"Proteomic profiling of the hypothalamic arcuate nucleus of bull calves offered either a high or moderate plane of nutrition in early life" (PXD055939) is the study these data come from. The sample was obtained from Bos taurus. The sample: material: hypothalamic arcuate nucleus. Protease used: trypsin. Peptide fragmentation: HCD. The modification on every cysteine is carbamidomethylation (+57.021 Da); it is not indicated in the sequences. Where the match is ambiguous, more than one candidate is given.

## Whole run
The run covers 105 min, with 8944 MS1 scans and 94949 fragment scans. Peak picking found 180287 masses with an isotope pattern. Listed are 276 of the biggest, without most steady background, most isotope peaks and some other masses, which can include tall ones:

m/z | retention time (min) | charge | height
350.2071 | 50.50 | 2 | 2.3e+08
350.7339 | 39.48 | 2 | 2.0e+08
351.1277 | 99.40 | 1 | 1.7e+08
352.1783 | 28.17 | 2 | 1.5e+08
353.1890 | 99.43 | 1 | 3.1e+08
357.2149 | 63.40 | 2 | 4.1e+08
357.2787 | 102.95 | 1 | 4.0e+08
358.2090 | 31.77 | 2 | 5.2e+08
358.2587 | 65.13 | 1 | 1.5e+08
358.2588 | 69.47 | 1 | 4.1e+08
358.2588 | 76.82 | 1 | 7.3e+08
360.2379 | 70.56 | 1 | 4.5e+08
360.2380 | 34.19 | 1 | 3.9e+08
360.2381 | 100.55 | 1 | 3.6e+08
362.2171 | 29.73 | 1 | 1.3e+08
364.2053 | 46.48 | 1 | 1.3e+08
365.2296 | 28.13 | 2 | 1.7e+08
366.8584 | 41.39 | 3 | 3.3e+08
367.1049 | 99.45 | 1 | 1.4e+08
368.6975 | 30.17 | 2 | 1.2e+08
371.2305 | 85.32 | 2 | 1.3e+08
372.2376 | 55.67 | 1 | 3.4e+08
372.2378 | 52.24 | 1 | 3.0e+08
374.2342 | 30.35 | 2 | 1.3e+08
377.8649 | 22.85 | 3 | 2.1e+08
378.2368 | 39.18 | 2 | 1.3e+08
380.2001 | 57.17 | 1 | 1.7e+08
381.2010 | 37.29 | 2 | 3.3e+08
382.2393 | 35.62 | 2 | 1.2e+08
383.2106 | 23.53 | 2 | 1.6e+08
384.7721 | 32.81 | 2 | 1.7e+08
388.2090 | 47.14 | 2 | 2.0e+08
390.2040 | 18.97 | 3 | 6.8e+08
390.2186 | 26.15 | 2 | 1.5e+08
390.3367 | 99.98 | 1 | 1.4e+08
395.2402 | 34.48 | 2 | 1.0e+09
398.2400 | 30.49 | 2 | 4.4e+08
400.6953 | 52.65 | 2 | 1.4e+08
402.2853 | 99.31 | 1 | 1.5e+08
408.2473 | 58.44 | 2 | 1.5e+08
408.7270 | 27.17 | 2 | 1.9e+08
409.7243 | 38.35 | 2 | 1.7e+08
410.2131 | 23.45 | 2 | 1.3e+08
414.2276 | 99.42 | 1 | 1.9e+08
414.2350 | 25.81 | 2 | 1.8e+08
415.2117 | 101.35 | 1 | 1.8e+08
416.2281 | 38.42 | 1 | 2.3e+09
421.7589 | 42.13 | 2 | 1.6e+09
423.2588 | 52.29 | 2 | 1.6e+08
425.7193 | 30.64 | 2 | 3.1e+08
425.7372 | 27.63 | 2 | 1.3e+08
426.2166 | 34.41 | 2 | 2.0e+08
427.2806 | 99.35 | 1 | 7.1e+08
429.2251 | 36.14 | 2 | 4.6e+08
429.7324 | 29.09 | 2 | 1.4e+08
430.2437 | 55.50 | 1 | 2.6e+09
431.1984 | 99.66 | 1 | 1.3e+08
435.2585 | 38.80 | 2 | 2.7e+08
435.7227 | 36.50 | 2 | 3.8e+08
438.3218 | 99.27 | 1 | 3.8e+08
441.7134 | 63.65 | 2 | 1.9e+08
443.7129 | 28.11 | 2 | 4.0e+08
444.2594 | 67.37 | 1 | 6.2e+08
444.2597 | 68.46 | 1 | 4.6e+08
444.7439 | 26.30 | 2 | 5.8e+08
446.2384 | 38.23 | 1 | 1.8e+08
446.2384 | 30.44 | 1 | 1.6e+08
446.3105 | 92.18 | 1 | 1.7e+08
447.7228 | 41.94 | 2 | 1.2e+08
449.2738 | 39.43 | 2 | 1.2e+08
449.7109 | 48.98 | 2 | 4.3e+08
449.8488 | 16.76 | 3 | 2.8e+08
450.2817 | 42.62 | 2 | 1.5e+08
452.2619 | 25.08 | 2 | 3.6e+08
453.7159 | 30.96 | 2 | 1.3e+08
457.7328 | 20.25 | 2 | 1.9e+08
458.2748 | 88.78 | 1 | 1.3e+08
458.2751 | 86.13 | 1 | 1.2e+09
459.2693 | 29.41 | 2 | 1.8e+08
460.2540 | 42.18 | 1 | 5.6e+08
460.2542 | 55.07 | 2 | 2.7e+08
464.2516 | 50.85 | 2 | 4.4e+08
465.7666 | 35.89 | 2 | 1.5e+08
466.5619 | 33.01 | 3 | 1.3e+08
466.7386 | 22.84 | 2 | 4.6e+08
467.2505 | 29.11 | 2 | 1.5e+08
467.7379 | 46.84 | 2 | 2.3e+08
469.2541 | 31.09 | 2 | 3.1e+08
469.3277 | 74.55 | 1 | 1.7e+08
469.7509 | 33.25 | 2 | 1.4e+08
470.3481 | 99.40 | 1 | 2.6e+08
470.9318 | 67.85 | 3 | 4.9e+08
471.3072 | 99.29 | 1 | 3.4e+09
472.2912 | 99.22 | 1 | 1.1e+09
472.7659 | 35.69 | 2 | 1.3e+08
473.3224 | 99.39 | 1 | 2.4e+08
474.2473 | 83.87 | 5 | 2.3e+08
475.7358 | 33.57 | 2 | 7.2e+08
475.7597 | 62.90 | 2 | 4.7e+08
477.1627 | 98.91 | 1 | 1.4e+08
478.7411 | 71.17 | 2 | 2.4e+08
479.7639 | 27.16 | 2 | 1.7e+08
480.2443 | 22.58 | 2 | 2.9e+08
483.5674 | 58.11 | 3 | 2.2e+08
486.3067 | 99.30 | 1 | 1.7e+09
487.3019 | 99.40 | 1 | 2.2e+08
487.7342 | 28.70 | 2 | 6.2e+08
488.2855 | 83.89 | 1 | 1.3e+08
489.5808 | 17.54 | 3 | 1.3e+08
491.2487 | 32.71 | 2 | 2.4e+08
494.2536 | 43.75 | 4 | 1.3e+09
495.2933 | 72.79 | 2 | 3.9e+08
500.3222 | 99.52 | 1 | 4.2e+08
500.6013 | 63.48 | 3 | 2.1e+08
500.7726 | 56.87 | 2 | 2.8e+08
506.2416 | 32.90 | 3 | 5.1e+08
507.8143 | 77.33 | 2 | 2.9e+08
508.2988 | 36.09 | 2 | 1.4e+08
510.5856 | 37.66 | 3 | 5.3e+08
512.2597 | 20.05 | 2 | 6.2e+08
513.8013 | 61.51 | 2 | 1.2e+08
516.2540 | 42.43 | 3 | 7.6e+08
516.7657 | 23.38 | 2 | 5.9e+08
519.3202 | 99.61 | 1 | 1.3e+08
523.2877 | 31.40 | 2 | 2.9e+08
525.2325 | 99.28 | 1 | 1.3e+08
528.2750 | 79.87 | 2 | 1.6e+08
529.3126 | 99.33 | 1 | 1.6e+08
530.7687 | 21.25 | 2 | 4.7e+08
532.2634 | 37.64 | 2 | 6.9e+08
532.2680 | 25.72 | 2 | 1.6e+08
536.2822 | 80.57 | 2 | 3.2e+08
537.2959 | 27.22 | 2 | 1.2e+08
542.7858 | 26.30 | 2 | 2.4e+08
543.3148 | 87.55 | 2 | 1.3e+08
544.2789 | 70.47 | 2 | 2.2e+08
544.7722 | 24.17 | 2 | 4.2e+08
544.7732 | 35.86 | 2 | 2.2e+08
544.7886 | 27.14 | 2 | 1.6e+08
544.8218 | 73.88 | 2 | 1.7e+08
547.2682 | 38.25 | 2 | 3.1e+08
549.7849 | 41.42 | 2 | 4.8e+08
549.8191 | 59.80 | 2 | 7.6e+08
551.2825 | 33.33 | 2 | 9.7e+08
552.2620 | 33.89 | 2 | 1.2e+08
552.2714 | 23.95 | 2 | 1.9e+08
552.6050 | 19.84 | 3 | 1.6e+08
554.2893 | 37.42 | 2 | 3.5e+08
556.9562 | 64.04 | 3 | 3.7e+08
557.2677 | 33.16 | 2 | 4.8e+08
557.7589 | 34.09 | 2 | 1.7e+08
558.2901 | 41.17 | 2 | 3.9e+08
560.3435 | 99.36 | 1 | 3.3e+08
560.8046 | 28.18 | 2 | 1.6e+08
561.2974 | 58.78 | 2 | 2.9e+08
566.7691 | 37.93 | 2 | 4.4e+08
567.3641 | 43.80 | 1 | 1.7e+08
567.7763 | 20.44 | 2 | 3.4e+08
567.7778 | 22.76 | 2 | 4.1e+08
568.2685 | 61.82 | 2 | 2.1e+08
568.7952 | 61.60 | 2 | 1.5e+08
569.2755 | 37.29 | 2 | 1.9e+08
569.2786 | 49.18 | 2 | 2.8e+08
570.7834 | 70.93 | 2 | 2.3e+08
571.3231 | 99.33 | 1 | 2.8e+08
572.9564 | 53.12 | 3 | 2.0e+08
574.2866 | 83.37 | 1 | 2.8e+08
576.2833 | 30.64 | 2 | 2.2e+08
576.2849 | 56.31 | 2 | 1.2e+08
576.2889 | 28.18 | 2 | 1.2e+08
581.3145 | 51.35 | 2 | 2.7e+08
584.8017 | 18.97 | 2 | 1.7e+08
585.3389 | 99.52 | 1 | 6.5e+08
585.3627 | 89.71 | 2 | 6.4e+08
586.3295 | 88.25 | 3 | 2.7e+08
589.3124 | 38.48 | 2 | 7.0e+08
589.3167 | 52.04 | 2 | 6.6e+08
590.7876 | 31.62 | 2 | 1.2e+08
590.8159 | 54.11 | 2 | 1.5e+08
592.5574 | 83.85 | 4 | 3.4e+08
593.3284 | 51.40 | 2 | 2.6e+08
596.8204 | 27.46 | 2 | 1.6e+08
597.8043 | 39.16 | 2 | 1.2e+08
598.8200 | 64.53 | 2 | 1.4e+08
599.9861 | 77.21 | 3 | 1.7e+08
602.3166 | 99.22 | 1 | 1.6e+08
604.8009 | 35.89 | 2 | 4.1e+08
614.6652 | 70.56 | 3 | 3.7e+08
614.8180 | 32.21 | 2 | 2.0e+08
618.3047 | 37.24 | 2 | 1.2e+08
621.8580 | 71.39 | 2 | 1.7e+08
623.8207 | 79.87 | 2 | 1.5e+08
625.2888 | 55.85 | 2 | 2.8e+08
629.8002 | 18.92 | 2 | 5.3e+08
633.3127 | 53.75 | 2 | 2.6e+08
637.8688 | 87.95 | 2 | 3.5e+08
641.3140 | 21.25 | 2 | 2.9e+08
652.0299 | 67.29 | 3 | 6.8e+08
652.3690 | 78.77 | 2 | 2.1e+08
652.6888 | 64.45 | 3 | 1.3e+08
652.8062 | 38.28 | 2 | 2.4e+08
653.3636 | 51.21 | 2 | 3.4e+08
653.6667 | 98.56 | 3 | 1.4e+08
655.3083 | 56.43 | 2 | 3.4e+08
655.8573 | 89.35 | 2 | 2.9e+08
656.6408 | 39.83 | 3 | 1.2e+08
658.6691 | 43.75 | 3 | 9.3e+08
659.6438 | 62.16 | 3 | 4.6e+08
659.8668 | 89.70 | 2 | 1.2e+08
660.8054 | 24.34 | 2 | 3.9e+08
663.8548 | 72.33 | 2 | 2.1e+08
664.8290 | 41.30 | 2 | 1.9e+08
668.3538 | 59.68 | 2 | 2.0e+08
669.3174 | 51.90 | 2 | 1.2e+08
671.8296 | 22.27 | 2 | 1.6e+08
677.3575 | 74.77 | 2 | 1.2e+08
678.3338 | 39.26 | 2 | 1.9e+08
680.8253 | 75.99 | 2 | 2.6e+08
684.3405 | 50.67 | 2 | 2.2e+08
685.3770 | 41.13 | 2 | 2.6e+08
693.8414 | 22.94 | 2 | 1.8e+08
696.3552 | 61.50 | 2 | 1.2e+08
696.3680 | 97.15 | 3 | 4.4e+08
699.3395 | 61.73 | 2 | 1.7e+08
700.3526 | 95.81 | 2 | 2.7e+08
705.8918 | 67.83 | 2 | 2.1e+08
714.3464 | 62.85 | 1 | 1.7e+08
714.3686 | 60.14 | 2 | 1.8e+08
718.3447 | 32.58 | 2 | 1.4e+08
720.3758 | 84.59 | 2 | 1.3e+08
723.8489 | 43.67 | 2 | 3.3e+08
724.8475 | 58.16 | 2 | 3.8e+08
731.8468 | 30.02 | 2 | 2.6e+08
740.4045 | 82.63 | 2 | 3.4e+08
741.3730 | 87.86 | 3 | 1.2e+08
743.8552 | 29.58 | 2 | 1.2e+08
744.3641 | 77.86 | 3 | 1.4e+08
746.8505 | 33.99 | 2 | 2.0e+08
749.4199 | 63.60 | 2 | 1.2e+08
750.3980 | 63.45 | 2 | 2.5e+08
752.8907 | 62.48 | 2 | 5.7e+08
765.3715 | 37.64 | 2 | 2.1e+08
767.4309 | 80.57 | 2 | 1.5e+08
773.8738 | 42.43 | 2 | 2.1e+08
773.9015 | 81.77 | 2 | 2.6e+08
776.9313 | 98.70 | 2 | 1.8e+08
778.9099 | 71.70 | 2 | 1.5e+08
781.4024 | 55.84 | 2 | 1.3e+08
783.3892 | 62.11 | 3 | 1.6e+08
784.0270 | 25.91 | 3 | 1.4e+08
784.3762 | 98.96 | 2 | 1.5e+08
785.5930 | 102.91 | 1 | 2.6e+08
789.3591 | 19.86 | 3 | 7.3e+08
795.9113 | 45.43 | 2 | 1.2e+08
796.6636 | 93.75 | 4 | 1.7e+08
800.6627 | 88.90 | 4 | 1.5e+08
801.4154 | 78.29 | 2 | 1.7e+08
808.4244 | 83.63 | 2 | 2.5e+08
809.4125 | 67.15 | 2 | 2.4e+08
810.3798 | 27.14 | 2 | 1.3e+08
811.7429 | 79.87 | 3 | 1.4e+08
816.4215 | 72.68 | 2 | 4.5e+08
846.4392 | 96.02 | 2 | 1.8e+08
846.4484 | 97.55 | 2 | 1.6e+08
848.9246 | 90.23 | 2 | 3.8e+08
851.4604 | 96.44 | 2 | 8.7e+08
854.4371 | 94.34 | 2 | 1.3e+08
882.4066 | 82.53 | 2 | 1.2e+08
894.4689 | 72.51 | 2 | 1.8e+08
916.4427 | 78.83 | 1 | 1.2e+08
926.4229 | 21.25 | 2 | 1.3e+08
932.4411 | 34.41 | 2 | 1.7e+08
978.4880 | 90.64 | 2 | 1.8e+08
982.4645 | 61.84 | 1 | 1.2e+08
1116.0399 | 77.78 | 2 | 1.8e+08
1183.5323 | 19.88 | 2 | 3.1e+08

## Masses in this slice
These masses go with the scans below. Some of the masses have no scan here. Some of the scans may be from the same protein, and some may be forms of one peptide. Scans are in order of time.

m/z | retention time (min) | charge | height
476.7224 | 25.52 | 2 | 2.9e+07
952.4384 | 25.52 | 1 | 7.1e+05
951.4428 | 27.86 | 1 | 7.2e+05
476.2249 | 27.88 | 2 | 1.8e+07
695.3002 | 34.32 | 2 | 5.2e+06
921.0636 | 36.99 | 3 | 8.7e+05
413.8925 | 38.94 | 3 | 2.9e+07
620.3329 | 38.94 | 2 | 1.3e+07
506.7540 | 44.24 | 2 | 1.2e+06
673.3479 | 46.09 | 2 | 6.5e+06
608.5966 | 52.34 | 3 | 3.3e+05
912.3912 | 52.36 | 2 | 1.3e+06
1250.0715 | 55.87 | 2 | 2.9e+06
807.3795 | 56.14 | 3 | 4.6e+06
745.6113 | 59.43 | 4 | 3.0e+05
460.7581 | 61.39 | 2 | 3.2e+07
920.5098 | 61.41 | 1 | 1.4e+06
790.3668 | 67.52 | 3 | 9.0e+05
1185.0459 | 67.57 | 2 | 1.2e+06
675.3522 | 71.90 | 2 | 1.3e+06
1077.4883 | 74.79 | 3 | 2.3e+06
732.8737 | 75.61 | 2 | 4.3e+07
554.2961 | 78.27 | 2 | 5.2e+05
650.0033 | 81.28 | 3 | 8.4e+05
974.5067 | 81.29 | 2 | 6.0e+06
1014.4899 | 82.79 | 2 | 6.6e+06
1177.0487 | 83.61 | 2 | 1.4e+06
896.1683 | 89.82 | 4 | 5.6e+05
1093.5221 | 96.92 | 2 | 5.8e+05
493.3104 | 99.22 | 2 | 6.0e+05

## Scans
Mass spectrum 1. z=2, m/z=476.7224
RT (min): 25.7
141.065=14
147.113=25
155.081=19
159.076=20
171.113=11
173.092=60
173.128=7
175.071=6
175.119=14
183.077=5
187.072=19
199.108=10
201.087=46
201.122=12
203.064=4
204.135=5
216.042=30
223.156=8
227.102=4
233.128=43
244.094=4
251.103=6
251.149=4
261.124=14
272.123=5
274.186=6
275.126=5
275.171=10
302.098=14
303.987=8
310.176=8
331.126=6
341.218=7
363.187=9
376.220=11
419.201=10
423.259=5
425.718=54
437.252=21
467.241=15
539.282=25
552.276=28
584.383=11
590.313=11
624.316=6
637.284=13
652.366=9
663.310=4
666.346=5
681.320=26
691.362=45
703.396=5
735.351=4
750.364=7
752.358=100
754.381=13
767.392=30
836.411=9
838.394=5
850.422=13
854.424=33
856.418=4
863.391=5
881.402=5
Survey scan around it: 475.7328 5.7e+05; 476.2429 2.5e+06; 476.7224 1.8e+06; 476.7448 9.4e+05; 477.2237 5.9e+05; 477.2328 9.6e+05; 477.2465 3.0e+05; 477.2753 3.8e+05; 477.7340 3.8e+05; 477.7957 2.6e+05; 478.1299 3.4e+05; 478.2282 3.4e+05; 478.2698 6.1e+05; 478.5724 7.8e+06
Ions assigned:
mz,ion
173.092,a(2)
175.119,y(1)
183.077,b(2)-H2O
201.087,b(2)
272.123,b(3)
274.186,y(2)
437.252,y(3)
552.276,y(4)
663.310,y(5)-H2O
681.320,y(5)
752.358,y(6)
863.391,y(7)-H2O
881.402,y(7)
Call: AEAEDYVR (confident, 99%)
From: Microtubule associated protein 1B (MAP1B, A0A3Q1MTY6)

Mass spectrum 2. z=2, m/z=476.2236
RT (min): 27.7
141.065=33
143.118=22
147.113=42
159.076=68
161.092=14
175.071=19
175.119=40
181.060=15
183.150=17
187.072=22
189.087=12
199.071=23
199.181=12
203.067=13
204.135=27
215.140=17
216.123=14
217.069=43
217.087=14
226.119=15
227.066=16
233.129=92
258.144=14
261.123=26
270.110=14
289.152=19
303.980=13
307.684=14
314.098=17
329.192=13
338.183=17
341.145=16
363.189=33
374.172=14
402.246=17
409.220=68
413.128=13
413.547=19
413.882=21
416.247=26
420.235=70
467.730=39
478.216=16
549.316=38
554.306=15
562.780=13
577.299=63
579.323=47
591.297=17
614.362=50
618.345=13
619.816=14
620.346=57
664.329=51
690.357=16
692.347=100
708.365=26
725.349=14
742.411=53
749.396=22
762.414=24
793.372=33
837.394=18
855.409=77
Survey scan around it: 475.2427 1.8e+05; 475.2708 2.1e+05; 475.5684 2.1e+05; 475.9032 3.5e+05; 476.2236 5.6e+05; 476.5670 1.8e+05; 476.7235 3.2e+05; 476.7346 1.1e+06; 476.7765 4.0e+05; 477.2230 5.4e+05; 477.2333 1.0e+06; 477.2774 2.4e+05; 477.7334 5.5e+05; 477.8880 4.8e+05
Ions assigned:
mz,ion
141.065,b(2)-H2O
147.113,y(1)
159.076,b(2)
204.135,y(2)
270.110,b(3)-H2O
289.152,y(5)++
577.299,y(5)
664.329,y(6)
793.372,y(7)
Call: GTESPFEGK (confident, 99%)
From: Microtubule associated protein 1B (MAP1B, A0A3Q1MTY6)

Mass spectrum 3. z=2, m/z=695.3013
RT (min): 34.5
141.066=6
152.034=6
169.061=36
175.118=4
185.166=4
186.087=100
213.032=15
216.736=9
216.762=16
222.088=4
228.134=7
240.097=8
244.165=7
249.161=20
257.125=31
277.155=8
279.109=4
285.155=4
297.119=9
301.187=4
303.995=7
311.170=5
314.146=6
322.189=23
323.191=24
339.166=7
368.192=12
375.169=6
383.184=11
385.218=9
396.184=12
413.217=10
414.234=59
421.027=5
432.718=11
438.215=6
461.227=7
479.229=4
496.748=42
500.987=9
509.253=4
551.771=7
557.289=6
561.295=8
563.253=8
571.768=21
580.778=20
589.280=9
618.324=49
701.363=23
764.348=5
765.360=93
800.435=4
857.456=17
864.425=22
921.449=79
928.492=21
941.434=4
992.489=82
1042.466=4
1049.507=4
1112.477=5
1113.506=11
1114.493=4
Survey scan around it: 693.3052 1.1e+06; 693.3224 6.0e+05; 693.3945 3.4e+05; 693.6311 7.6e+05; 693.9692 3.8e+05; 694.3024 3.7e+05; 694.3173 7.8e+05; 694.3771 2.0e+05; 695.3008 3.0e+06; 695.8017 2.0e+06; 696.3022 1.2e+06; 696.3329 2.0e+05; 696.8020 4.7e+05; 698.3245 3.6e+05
Ions assigned: -
Call: unknown

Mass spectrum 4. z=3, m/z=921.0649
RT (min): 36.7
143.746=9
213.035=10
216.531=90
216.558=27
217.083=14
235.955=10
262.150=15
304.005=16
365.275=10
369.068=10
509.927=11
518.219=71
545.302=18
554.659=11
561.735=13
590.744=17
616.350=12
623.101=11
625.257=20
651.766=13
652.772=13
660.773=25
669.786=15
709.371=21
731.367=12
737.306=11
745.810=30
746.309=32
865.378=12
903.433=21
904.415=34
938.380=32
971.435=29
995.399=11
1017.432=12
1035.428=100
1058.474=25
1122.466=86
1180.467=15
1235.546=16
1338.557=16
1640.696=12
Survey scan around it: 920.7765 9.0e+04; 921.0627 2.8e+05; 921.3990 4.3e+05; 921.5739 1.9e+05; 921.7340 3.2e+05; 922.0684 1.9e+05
Ions assigned:
mz,ion
217.083,b(2)
518.219,y(9)++
561.735,y(10)++
590.744,b(11)++
625.257,b(12)-H2O++
660.773,b(13)-H2O++
669.786,b(13)++
938.380,y(8)
971.435,y(9)-CH4SO
995.399,b(9)
1017.432,y(9)-H2O
1035.428,y(9)
1122.466,y(10)
1235.546,y(11)
1338.557,b(13)
Call: TDATDGRDYNASASTISPPSSM(ox)EEDK (fairly confident, 90%)
From: Microtubule associated protein 1B (MAP1B, A0A3Q1MTY6)

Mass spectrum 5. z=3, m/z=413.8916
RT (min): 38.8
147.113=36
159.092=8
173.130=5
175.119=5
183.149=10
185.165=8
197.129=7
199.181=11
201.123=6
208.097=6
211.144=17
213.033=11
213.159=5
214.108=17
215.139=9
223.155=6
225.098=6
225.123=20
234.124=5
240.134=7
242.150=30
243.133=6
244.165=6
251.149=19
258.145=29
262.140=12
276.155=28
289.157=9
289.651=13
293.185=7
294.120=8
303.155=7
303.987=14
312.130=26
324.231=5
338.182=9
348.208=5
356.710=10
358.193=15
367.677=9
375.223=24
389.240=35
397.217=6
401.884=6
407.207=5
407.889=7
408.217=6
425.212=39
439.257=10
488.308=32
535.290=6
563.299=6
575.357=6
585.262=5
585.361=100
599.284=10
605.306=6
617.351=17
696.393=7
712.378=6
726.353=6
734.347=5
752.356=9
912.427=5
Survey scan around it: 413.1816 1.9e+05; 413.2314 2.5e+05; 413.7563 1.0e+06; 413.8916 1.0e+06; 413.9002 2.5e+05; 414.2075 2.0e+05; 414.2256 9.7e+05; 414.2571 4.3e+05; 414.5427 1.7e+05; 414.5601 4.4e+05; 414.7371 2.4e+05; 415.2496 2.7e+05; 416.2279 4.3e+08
Ions assigned:
mz,ion
147.113,y(1)
258.145,y(2)-H2O
276.155,y(2)
294.120,b(3)-H2O
303.155,b(6)-H2O++
312.130,b(3)
338.182,int SHL
367.677,b(7)-H2O++
389.240,y(3)
397.217,a(4)
407.207,b(4)-H2O
407.889,precursor-H2O+++
408.217,precursor-NH3+++
425.212,b(4)
488.308,y(4)
605.306,b(6)-H2O
617.351,y(5)
734.347,b(7)-H2O
752.356,b(7)
Call: SSHLPTEVIEK (confident, 99%)
From: Microtubule associated protein 1B (MAP1B, A0A3Q1MTY6)

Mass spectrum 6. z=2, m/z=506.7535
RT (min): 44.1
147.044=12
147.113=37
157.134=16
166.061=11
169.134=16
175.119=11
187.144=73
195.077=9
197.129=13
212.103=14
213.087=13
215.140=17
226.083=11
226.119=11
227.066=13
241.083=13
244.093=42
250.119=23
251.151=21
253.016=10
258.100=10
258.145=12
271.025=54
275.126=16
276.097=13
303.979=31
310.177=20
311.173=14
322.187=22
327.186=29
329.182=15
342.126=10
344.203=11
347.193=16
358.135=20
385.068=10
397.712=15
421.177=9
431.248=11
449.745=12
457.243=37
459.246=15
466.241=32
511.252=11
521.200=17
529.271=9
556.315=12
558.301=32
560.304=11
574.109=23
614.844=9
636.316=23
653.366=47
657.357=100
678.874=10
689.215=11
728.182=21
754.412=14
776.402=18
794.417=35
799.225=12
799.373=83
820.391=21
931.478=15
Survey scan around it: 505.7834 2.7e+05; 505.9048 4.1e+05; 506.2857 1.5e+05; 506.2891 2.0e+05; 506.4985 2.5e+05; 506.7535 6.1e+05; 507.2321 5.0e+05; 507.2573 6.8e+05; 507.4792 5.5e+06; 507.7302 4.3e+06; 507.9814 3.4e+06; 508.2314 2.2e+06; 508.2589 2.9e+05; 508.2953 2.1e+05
Ions assigned:
mz,ion
147.113,y(1)
241.083,b(2)-H2O
310.177,y(2)
327.186,y(5)++
342.126,b(3)-H2O
457.243,y(3)
556.315,y(4)
653.366,y(5)
754.412,y(6)
Call: EETPVFYK (confident, 99%)
From: Plexin-C1 (PLXNC1, A0A3Q1LTZ7)

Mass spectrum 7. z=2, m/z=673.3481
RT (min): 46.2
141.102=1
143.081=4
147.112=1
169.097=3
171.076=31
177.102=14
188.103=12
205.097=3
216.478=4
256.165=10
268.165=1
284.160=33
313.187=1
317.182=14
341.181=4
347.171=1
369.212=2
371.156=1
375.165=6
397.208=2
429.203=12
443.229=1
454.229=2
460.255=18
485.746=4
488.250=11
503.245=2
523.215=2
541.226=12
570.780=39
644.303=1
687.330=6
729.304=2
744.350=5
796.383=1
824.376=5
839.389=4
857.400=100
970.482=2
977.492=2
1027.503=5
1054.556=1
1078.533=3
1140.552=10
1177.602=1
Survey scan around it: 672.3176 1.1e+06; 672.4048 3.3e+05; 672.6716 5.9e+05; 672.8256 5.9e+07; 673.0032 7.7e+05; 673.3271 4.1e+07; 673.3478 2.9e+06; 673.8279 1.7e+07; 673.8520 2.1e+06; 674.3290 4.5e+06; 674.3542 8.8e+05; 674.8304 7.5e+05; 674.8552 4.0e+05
Ions assigned:
mz,ion
141.102,a(2)
147.112,y(1)
169.097,b(2)
268.165,b(3)
369.212,b(4)
977.492,y(10)
1078.533,y(11)
1177.602,y(12)
Call: PAVTSLNGLSDGSK (tentative, 45%)
From: Microtubule associated protein 1B (MAP1B, A0A3Q1MTY6), if the peptide is right

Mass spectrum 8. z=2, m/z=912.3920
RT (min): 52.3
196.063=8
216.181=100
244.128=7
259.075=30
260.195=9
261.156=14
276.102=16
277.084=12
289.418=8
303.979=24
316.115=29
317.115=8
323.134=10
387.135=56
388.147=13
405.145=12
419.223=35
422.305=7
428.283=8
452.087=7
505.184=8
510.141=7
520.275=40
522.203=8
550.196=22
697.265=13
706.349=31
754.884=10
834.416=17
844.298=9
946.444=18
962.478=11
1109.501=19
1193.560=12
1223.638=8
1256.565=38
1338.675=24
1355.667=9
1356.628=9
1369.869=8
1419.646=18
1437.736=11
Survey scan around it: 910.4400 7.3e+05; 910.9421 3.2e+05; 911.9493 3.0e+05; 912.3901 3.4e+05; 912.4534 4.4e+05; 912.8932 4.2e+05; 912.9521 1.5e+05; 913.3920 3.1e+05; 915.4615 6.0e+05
Ions assigned:
mz,ion
244.128,y(2)-NH3
259.075,b(2)-H2O
261.156,y(2)
276.102,int M(ox)Q
277.084,b(2)
387.135,b(3)-H2O
405.145,b(3)
419.223,y(4)
520.275,y(5)
550.196,b(4)-H2O
697.265,b(5)-H2O
706.349,y(6)
834.416,y(7)
844.298,b(6)-H2O
962.478,y(8)
1109.501,y(9)
1256.565,y(10)
1419.646,y(11)
Call: EM(ox)QYFM(ox)QQWTGTNK (confident, 99%)
From: Microtubule associated protein 1B (MAP1B, A0A3Q1MTY6)

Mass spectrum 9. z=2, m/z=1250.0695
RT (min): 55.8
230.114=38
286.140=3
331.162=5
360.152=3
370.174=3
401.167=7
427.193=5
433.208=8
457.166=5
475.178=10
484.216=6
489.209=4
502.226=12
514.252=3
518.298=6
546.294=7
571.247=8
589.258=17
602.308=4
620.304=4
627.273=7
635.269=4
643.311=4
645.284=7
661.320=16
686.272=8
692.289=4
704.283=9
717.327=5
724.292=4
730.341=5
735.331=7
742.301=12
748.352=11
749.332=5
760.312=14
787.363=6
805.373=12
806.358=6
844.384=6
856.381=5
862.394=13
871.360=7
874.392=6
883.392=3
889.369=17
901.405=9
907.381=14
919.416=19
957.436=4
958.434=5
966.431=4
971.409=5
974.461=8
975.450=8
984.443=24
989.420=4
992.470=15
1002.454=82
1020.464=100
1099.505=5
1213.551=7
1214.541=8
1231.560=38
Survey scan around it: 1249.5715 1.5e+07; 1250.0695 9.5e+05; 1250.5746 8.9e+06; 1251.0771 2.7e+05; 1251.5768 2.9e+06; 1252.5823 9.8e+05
Ions assigned:
mz,ion
401.167,b(4)
787.363,b(8)-H2O
805.373,b(8)
844.384,b(9)-H2O
862.394,b(9)
975.450,y(17)++
Call: EDGVFVASGSCLDQLDYSLEHR isolated at M+2 (tentative, 55%)
From: Plexin-C1 (PLXNC1, A0A3Q1LTZ7), if the peptide is right

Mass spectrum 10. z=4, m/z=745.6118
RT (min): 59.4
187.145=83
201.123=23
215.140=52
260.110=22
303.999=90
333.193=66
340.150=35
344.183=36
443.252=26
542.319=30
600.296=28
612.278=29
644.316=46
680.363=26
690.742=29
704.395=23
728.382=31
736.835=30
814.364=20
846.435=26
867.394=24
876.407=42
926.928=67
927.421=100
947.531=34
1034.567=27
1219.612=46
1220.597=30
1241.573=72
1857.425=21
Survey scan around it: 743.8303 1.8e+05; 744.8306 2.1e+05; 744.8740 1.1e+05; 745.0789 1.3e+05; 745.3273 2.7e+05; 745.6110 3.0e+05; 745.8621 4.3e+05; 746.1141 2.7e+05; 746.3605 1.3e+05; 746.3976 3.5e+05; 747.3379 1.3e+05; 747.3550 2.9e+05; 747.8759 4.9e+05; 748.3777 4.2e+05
Ions assigned:
mz,ion
187.145,a(2)
215.140,b(2)
344.183,b(3)
443.252,b(4)
542.319,b(5)
867.394,y(16)-H2O++
876.407,y(16)++
926.928,y(17)++
1241.573,y(10)
Call: TLEVVSPSQSVTGSAGHTPYYQSPTEEK (fairly confident, 90%)
From: Microtubule associated protein 1B (MAP1B, A0A3Q1MTY6)

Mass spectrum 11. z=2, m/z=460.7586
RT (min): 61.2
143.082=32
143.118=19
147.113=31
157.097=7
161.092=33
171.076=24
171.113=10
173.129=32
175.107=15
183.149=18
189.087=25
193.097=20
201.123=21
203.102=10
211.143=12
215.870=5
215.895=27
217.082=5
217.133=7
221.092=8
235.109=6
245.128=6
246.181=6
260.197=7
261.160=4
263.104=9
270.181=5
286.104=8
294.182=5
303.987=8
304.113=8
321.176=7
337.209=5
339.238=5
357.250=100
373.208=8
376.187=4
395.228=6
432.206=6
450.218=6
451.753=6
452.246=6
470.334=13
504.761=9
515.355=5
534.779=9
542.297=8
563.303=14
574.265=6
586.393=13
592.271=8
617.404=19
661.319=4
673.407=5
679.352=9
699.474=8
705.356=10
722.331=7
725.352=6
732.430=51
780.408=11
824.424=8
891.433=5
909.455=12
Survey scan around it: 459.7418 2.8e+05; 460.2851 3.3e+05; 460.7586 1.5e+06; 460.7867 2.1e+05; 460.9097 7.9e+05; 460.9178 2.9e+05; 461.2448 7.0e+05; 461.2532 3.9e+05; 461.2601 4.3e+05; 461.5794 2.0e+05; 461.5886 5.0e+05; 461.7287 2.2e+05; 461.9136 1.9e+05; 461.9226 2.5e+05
Ions assigned:
mz,ion
147.113,y(1)
161.092,a(2)
171.076,b(2)-H2O
183.149,int IP-CO
189.087,b(2)
211.143,int IP
217.082,int TD
235.109,int DF-CO
260.197,y(2)
261.160,int FI
263.104,int DF
286.104,b(3)-H2O
304.113,b(3)
339.238,y(3)-H2O
357.250,y(3)
376.187,int DFI
451.753,precursor-H2O++
452.246,precursor-NH3++
470.334,y(4)
617.404,y(5)
661.319,b(6)
732.430,y(6)
Call: STDFIPIK (confident, 99%)
From: Microtubule associated protein 1B (MAP1B, A0A3Q1MTY6)

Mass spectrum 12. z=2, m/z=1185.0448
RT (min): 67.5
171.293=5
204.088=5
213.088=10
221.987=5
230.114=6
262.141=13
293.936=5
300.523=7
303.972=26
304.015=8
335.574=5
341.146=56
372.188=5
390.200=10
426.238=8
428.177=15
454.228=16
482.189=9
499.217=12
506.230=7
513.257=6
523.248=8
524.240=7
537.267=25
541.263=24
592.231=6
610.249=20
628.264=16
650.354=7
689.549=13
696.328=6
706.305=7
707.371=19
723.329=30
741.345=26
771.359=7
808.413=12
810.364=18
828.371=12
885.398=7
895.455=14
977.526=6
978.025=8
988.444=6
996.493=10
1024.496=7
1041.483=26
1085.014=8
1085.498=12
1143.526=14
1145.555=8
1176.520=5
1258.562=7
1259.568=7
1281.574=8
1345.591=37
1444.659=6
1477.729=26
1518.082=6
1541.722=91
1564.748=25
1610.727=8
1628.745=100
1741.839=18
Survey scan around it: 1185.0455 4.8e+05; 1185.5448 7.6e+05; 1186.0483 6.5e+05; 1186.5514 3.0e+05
Ions assigned:
mz,ion
213.088,int PD
262.141,y(2)
341.146,int PDQ
372.188,y(3)-H2O
390.200,y(3)
426.238,int QISP
428.177,int SPDQ
454.228,int PDQI
482.189,b(5)-H2O
537.267,y(4)
541.263,int PDQIS
610.249,b(6)-H2O
628.264,b(6)
650.354,y(5)
707.371,y(6)
723.329,b(7)-H2O
741.345,b(7)
771.359,y(14)++
808.413,y(7)
810.364,b(8)-H2O
828.371,b(8)
895.455,y(8)
996.493,y(9)
1024.496,b(10)
1041.483,y(19)++
1085.014,y(20)++
1143.526,y(10)
1176.520,precursor-NH3++
1258.562,y(11)
1259.568,y(11) iso1
1345.591,y(12)
1444.659,y(13)
1541.722,y(14)
1564.748,y(15)-CH4SO
1610.727,y(15)-H2O
1628.745,y(15)
1741.839,y(16)
Call: EASPDQISPVSDM(ox)TSTGLFQDK (confident, 99%)
From: Microtubule associated protein 1B (MAP1B, A0A3Q1MTY6)

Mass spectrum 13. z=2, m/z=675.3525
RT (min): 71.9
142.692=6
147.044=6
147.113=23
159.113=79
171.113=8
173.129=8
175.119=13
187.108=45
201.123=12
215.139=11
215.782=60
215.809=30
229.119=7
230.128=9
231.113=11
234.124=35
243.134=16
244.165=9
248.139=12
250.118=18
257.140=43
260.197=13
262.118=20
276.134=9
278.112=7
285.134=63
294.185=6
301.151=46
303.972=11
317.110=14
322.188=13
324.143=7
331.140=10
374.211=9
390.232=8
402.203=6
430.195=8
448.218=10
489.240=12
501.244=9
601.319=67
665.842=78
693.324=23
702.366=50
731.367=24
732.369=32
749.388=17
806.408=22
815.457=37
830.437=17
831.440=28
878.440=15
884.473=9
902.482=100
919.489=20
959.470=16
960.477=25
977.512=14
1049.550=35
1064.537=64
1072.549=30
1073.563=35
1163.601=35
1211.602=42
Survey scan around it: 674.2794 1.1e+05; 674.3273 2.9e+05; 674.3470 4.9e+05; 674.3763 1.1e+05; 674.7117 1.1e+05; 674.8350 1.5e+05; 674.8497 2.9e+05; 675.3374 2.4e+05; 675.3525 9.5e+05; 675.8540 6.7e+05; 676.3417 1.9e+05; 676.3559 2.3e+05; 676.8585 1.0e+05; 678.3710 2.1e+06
Ions assigned:
mz,ion
147.113,y(1)
159.113,a(2)
187.108,b(2)
260.197,y(2)
301.151,b(3)
448.218,b(4)
601.319,y(5)
702.366,y(6)
731.367,b(7)-H2O
749.388,b(7)
815.457,y(7)
884.473,y(8)-H2O
902.482,y(8)
1049.550,y(9)
1163.601,y(10)
Call: SVNFSLTPN(deam)EIK (fairly confident, 90%)
From: Microtubule associated protein 1B (MAP1B, A0A3Q1MTY6)

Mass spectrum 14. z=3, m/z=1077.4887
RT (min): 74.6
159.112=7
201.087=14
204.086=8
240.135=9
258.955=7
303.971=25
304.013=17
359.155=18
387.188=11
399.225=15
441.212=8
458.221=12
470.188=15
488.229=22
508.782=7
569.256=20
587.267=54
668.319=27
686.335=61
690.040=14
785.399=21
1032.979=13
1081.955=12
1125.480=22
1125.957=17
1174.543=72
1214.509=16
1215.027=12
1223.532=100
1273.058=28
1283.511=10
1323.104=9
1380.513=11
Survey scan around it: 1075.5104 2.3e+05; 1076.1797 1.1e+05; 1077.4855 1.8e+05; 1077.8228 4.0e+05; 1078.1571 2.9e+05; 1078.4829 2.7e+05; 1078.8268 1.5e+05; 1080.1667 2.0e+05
Ions assigned:
mz,ion
159.112,a(2)
201.087,int AE
240.135,b(3)-H2O
359.155,int TQE
387.188,b(4)
399.225,int AEVV
458.221,b(5)
488.229,y(4)
569.256,b(6)-H2O
587.267,b(6)
668.319,b(7)-H2O
686.335,b(7)
785.399,b(8)
1032.979,y(18)-H3PO4++
1081.955,y(18)++
1125.480,y(19)++
1174.543,y(21)-H3PO4++
1214.509,y(21)-H2O++
1215.027,y(21)-NH3++
1223.532,y(21)++
1273.058,y(22)++
1323.104,b(25)-H3PO4++
1380.513,y(11)
Call: VSAEAEVVPVSPEVTQEVVEEHCAS(ph)PEDK (fairly confident, 85%)
From: Microtubule associated protein 1B (MAP1B, A0A3Q1MTY6)

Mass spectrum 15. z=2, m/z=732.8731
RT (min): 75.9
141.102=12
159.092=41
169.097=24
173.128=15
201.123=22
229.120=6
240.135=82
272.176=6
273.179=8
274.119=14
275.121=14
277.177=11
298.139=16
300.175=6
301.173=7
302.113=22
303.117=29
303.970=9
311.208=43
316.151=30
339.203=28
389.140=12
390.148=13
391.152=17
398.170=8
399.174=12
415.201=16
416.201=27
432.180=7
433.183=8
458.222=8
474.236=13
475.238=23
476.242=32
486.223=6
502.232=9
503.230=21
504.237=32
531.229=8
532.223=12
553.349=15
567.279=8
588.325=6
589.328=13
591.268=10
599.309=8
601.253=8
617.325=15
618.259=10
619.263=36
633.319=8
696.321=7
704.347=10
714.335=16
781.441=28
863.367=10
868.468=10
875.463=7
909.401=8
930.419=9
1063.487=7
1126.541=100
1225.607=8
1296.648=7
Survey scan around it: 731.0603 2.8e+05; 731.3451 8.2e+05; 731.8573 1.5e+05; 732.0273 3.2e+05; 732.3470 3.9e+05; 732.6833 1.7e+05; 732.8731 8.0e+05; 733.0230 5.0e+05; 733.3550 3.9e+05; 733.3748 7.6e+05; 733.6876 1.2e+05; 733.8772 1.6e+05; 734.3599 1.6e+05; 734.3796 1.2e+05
Ions assigned:
mz,ion
141.102,a(2)
169.097,b(2)
201.123,y(2)-NH3
240.135,b(3)
311.208,a(4)
316.151,y(3)-NH3
339.203,b(4)
567.279,y(5)
696.321,y(6)
930.419,y(8)
1126.541,y(10)
1225.607,y(11)
1296.648,y(12)
Call: PAAVPVSFEFSDAK (fairly confident, 85%)
From: Microtubule associated protein 1B (MAP1B, A0A3Q1MTY6)

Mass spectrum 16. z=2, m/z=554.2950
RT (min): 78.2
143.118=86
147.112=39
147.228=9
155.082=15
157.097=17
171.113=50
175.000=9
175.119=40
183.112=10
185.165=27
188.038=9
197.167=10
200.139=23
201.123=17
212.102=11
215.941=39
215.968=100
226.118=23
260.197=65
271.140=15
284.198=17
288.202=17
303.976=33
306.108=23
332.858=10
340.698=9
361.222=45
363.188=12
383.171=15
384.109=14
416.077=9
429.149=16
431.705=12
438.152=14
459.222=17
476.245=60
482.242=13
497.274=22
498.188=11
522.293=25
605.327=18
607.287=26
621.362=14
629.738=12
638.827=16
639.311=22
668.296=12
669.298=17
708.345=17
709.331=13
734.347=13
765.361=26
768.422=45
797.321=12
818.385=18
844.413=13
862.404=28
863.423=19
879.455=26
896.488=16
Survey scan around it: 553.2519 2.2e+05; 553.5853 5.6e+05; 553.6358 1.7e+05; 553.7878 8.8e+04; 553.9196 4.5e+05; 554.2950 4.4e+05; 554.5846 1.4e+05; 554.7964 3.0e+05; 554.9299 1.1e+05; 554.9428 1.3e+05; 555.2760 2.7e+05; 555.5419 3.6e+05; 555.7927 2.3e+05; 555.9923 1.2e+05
Ions assigned:
mz,ion
147.112,y(1)
212.102,b(2)
260.197,y(2)
497.274,y(8)++
522.293,y(4)
621.362,y(5)
768.422,y(6)
879.455,y(7)-NH3
896.488,y(7)
Call: NPQFVFDIK (confident, 99%)
From: Plexin-C1 (PLXNC1, A0A3Q1LTZ7)

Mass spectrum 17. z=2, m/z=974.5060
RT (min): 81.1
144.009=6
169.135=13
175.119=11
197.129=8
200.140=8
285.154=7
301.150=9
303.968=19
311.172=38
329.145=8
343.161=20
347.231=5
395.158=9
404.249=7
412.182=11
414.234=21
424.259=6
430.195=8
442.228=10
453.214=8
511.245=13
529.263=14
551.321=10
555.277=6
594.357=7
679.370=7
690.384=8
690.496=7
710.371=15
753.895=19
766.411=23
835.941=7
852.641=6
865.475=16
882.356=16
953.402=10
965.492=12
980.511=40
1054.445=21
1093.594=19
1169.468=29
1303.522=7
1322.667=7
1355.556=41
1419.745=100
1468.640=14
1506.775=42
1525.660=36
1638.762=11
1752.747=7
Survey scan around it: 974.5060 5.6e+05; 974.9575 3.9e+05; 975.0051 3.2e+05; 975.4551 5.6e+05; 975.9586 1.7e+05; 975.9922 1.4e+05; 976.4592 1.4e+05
Ions assigned:
mz,ion
200.140,a(3)
329.145,int GGDV
343.161,b(4)
347.231,y(3)
404.249,y(4)
414.234,a(5)
430.195,int DVSQ
442.228,b(5)
511.245,b(6)-H2O
529.263,b(6)
551.321,y(5)
555.277,int PTQID
679.370,y(6)
710.371,y(13)++
753.895,y(14)++
766.411,y(7)
865.475,y(8)
965.492,precursor-H2O++
980.511,y(9)
1093.594,y(10)
1419.745,y(13)
1506.775,y(14)
Call: LGGDVSPTQIDVSQFGSLK (confident, 99%)
From: Microtubule associated protein 1B (MAP1B, A0A3Q1MTY6)

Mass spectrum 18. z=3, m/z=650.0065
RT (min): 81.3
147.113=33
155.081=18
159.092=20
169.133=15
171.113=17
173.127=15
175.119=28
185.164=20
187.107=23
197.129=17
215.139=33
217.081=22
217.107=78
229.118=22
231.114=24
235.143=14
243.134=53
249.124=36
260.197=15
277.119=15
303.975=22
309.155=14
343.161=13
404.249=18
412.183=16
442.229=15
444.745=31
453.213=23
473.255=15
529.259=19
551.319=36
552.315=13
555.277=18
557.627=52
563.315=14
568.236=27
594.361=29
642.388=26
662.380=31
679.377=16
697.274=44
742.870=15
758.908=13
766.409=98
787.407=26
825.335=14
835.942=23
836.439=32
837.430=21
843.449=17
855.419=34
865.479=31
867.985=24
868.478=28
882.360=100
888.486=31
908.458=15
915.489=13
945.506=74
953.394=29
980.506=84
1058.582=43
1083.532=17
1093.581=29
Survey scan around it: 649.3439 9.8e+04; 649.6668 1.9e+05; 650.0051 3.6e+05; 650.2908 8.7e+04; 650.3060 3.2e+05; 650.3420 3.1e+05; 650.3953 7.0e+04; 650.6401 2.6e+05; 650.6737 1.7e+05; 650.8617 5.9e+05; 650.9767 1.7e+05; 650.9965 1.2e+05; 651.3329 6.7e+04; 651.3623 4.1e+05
Same neutral mass as scan 17, at another charge and at about the same time. Shared peaks include scan 17's b(6), y(4), y(5), y(6), y(7), y(8), y(9) and y(10).
Ions assigned:
mz,ion
147.113,y(1)
171.113,b(2)
260.197,y(2)
343.161,b(4)
404.249,y(4)
442.229,b(5)
529.259,b(6)
551.319,y(5)
555.277,int PTQID
679.377,y(6)
766.409,y(7)
855.419,b(9)
865.479,y(8)
980.506,y(9)
1083.532,b(11)
1093.581,y(10)
Call: LGGDVSPTQIDVSQFGSLK (confident, 99%)
From: Microtubule associated protein 1B (MAP1B, A0A3Q1MTY6)

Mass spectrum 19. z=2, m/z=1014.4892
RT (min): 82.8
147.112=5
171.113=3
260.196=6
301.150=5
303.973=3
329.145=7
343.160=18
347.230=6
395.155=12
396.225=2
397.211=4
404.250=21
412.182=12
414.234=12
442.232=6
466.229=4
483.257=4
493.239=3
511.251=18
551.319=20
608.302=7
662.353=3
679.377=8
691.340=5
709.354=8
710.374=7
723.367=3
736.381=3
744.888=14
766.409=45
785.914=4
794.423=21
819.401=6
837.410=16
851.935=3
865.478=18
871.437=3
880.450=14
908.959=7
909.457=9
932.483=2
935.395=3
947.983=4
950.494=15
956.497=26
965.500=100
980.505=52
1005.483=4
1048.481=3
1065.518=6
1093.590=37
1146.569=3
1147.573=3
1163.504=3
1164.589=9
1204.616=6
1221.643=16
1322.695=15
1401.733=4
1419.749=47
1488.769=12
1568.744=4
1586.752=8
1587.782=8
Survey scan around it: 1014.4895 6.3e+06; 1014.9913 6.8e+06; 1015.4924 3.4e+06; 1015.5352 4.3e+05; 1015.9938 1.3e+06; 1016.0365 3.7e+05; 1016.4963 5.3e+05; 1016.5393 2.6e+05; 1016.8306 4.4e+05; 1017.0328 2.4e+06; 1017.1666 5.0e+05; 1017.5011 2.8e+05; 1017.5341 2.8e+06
Against scan 18, this peptide measures about 79.97 Da heavier. The peaks in common include that scan's y(2), y(4), y(5), y(6), y(7), y(8), y(9) and y(10). Shifted by that mass: scan 18's b(9) to 935.395, b(11) to 1163.504.
Ions assigned:
mz,ion
147.112,y(1)
171.113,b(2)
260.196,y(2)
329.145,int GGDV
343.160,b(4)
347.230,y(3)
404.250,y(4)
414.234,a(5)
442.232,b(5)
511.251,b(6)-H3PO4
551.319,y(5)
608.302,b(7)-H3PO4
662.353,y(6)-NH3
679.377,y(6)
709.354,b(8)-H3PO4
710.374,y(13)++
744.888,y(14)-H3PO4++
766.409,y(7)
794.423,y(15)-H3PO4++
837.410,b(9)-H3PO4
851.935,y(16)-H3PO4++
865.478,y(8)
880.450,y(17)-H3PO4++
908.959,y(18)-H3PO4++
909.457,y(18)-H3PO4++ iso1
935.395,b(9)
950.494,b(10)-H3PO4
965.500,precursor-H3PO4++
980.505,y(9)
1005.483,precursor-H2O++
1048.481,b(10)
1065.518,b(11)-H3PO4
1093.590,y(10)
1163.504,b(11)
1164.589,b(12)-H3PO4
1204.616,y(11)-NH3
1221.643,y(11)
1322.695,y(12)
1401.733,y(13)-H2O
1419.749,y(13)
1488.769,y(14)-H3PO4
1568.744,y(14)-H2O
1586.752,y(14)
Call: LGGDVS(ph)PTQIDVSQFGSLK (confident, 99%)
From: Microtubule associated protein 1B (MAP1B, A0A3Q1MTY6)

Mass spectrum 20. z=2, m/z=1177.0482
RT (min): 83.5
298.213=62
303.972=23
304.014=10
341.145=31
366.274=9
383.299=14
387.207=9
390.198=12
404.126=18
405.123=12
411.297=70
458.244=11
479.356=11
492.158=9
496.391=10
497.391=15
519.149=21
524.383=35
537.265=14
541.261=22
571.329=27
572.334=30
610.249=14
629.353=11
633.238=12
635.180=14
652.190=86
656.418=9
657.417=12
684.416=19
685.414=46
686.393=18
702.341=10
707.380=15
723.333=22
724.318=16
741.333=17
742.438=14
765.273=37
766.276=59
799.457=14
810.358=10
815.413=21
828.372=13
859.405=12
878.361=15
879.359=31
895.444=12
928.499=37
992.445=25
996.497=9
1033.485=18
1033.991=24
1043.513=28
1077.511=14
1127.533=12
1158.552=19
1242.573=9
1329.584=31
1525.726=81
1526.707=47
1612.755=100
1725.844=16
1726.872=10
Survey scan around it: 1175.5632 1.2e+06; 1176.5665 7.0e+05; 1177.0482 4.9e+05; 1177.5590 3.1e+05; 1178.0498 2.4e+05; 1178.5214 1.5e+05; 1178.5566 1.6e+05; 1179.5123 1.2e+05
Relative to scan 12, this peptide measures about 15.99 Da lighter. The peaks in common include scan 12's b(7), b(8), y(3), y(4), y(6), y(8) and y(9). Shifted by that mass: scan 12's y(10) to 1127.533, y(11) to 1242.573, y(12) to 1329.584, y(14) to 1525.726, y(15) to 1612.755.
Ions assigned:
mz,ion
341.145,int PDQ
390.198,y(3)
537.265,y(4)
541.261,int PDQIS
610.249,b(6)-H2O
707.380,y(6)
723.333,b(7)-H2O
724.318,b(7)-NH3
741.333,b(7)
810.358,b(8)-H2O
828.372,b(8)
895.444,y(8)
996.497,y(9)
1033.485,y(19)++
1033.991,y(19)++ iso1
1127.533,y(10)
1242.573,y(11)
1329.584,y(12)
1525.726,y(14)
1612.755,y(15)
1725.844,y(16)
Call: EASPDQISPVSDMTSTGLFQDK (confident, 99%)
From: Microtubule associated protein 1B (MAP1B, A0A3Q1MTY6)

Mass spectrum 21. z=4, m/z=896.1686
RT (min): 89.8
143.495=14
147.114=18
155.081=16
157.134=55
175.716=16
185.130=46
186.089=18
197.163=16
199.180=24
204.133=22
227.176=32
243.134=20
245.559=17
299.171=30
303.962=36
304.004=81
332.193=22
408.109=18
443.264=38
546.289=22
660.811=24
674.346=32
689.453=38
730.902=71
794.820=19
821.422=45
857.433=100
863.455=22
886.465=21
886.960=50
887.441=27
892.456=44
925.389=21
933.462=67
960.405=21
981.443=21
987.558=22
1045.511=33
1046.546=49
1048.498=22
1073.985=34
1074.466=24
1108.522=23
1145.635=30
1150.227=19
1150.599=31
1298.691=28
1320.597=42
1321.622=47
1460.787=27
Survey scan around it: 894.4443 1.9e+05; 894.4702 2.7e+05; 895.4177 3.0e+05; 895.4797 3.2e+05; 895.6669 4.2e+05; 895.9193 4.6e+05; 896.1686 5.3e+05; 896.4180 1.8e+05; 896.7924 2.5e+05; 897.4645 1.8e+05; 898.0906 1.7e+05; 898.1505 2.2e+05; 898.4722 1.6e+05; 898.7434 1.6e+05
Ions assigned:
mz,ion
147.114,y(1)
157.134,a(2)
185.130,b(2)
204.133,y(2)
299.171,b(3)
332.193,y(3)
546.289,y(5)
660.811,y(12)++
674.346,y(6)
821.422,y(7)
892.456,y(8)
960.405,b(16)++
1108.522,y(10)
1320.597,y(12)
Call: IANFTSDVEYTEDHCHLILPDSEAFQDVQGK isolated at M+3 (fairly confident, 90%)
From: Plexin-C1 (PLXNC1, A0A3Q1LTZ7)

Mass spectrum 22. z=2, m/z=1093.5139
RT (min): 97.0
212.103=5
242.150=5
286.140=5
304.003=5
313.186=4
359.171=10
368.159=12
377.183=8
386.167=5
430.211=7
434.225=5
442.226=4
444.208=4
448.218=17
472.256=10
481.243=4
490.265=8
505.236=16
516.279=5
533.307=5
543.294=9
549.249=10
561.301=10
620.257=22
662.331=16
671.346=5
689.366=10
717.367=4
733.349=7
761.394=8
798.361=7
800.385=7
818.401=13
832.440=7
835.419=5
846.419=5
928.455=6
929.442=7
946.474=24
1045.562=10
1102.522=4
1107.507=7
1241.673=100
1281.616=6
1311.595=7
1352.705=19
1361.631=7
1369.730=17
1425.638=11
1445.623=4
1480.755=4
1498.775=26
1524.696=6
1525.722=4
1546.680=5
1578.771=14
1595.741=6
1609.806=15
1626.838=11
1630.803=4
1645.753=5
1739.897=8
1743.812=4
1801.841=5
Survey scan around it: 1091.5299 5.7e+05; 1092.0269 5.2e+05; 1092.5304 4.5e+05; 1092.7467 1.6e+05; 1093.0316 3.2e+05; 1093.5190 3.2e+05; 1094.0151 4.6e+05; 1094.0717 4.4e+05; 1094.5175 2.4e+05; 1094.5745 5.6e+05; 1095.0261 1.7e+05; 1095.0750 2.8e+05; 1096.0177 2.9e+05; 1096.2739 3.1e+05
Ions assigned:
mz,ion
286.140,int IN(deam)G
430.211,y(4)-H2O
444.208,b(5)
448.218,y(4)
505.236,y(5)
620.257,y(6)
733.349,y(7)
761.394,b(8)
846.419,y(8)
928.455,y(17)++
1107.507,y(10)
1311.595,y(12)
1425.638,y(13)
1524.696,y(14)
1595.741,y(15)
Call: GDSALFAVNGFNM(ox)LIN(deam)GGSER (confident, 99%)
From: Microtubule associated protein 1B (MAP1B, A0A3Q1MTY6)

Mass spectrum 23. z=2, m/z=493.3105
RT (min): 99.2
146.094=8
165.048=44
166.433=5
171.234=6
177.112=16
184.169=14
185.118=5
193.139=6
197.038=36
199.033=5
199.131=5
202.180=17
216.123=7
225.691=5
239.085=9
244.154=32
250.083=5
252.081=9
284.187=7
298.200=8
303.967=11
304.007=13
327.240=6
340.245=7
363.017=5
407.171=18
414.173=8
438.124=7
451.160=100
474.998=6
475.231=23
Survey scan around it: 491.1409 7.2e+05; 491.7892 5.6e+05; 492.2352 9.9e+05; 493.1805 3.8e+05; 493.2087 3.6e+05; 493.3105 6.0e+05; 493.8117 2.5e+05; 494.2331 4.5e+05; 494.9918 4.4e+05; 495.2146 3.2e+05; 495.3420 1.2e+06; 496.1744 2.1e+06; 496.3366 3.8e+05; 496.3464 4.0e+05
Ions assigned: -
Call: no peptide assigned

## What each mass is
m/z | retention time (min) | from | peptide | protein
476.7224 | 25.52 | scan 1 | AEAEDYVR | MAP1B
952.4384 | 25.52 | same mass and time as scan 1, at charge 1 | AEAEDYVR | MAP1B
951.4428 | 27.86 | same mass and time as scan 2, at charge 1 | GTESPFEGK | MAP1B
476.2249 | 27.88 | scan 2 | GTESPFEGK | MAP1B
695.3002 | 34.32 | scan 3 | unknown | -
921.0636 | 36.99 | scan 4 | TDATDGRDYNASASTISPPSSM(ox)EEDK | MAP1B
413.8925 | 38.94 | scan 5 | SSHLPTEVIEK | MAP1B
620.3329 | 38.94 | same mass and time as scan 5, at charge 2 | SSHLPTEVIEK | MAP1B
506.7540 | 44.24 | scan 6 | EETPVFYK | PLXNC1
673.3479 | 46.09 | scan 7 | PAVTSLNGLSDGSK (only a guess) | MAP1B, if the peptide is right
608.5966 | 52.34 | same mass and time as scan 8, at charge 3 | EM(ox)QYFM(ox)QQWTGTNK | MAP1B
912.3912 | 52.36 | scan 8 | EM(ox)QYFM(ox)QQWTGTNK | MAP1B
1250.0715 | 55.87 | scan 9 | EDGVFVASGSCLDQLDYSLEHR isolated at M+2 (uncertain) | PLXNC1, if the peptide is right
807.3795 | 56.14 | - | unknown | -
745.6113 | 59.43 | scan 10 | TLEVVSPSQSVTGSAGHTPYYQSPTEEK | MAP1B
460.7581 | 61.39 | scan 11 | STDFIPIK | MAP1B
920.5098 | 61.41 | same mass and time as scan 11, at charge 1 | STDFIPIK | MAP1B
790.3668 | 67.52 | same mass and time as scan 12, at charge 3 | EASPDQISPVSDM(ox)TSTGLFQDK | MAP1B
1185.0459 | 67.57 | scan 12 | EASPDQISPVSDM(ox)TSTGLFQDK | MAP1B
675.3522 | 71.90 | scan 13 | SVNFSLTPN(deam)EIK | MAP1B
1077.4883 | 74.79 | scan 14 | VSAEAEVVPVSPEVTQEVVEEHCAS(ph)PEDK | MAP1B
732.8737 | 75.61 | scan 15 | PAAVPVSFEFSDAK | MAP1B
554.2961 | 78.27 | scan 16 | NPQFVFDIK | PLXNC1
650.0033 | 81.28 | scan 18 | LGGDVSPTQIDVSQFGSLK | MAP1B
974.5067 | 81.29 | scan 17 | LGGDVSPTQIDVSQFGSLK | MAP1B
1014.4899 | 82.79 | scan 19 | LGGDVS(ph)PTQIDVSQFGSLK | MAP1B
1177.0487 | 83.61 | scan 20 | EASPDQISPVSDMTSTGLFQDK | MAP1B
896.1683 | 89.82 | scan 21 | IANFTSDVEYTEDHCHLILPDSEAFQDVQGK isolated at M+3 | PLXNC1
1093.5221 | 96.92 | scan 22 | GDSALFAVNGFNM(ox)LIN(deam)GGSER | MAP1B
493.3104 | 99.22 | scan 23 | unknown | -

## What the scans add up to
- Scans 1, 2, 4, 5, 8, 10, 11, 12, 13, 14, 15, 17, 18, 19, 20 and 22: 13 peptides of Microtubule associated protein 1B (MAP1B, A0A3Q1MTY6). These scans cover residues 270-290, 433-446, 1036-1043, 1183-1208, 1270-1363, 1418-1426, 1430-1451, 1456-1463 and 1491-1509 of its 2463 residues. Scan 7 may belong here too.
- Scans 6, 16 and 21: 3 peptides of Plexin-C1 (PLXNC1, A0A3Q1LTZ7). These scans cover residues 424-431, 1313-1343 and 1432-1440 of its 1589 residues. Scan 9 may belong here too.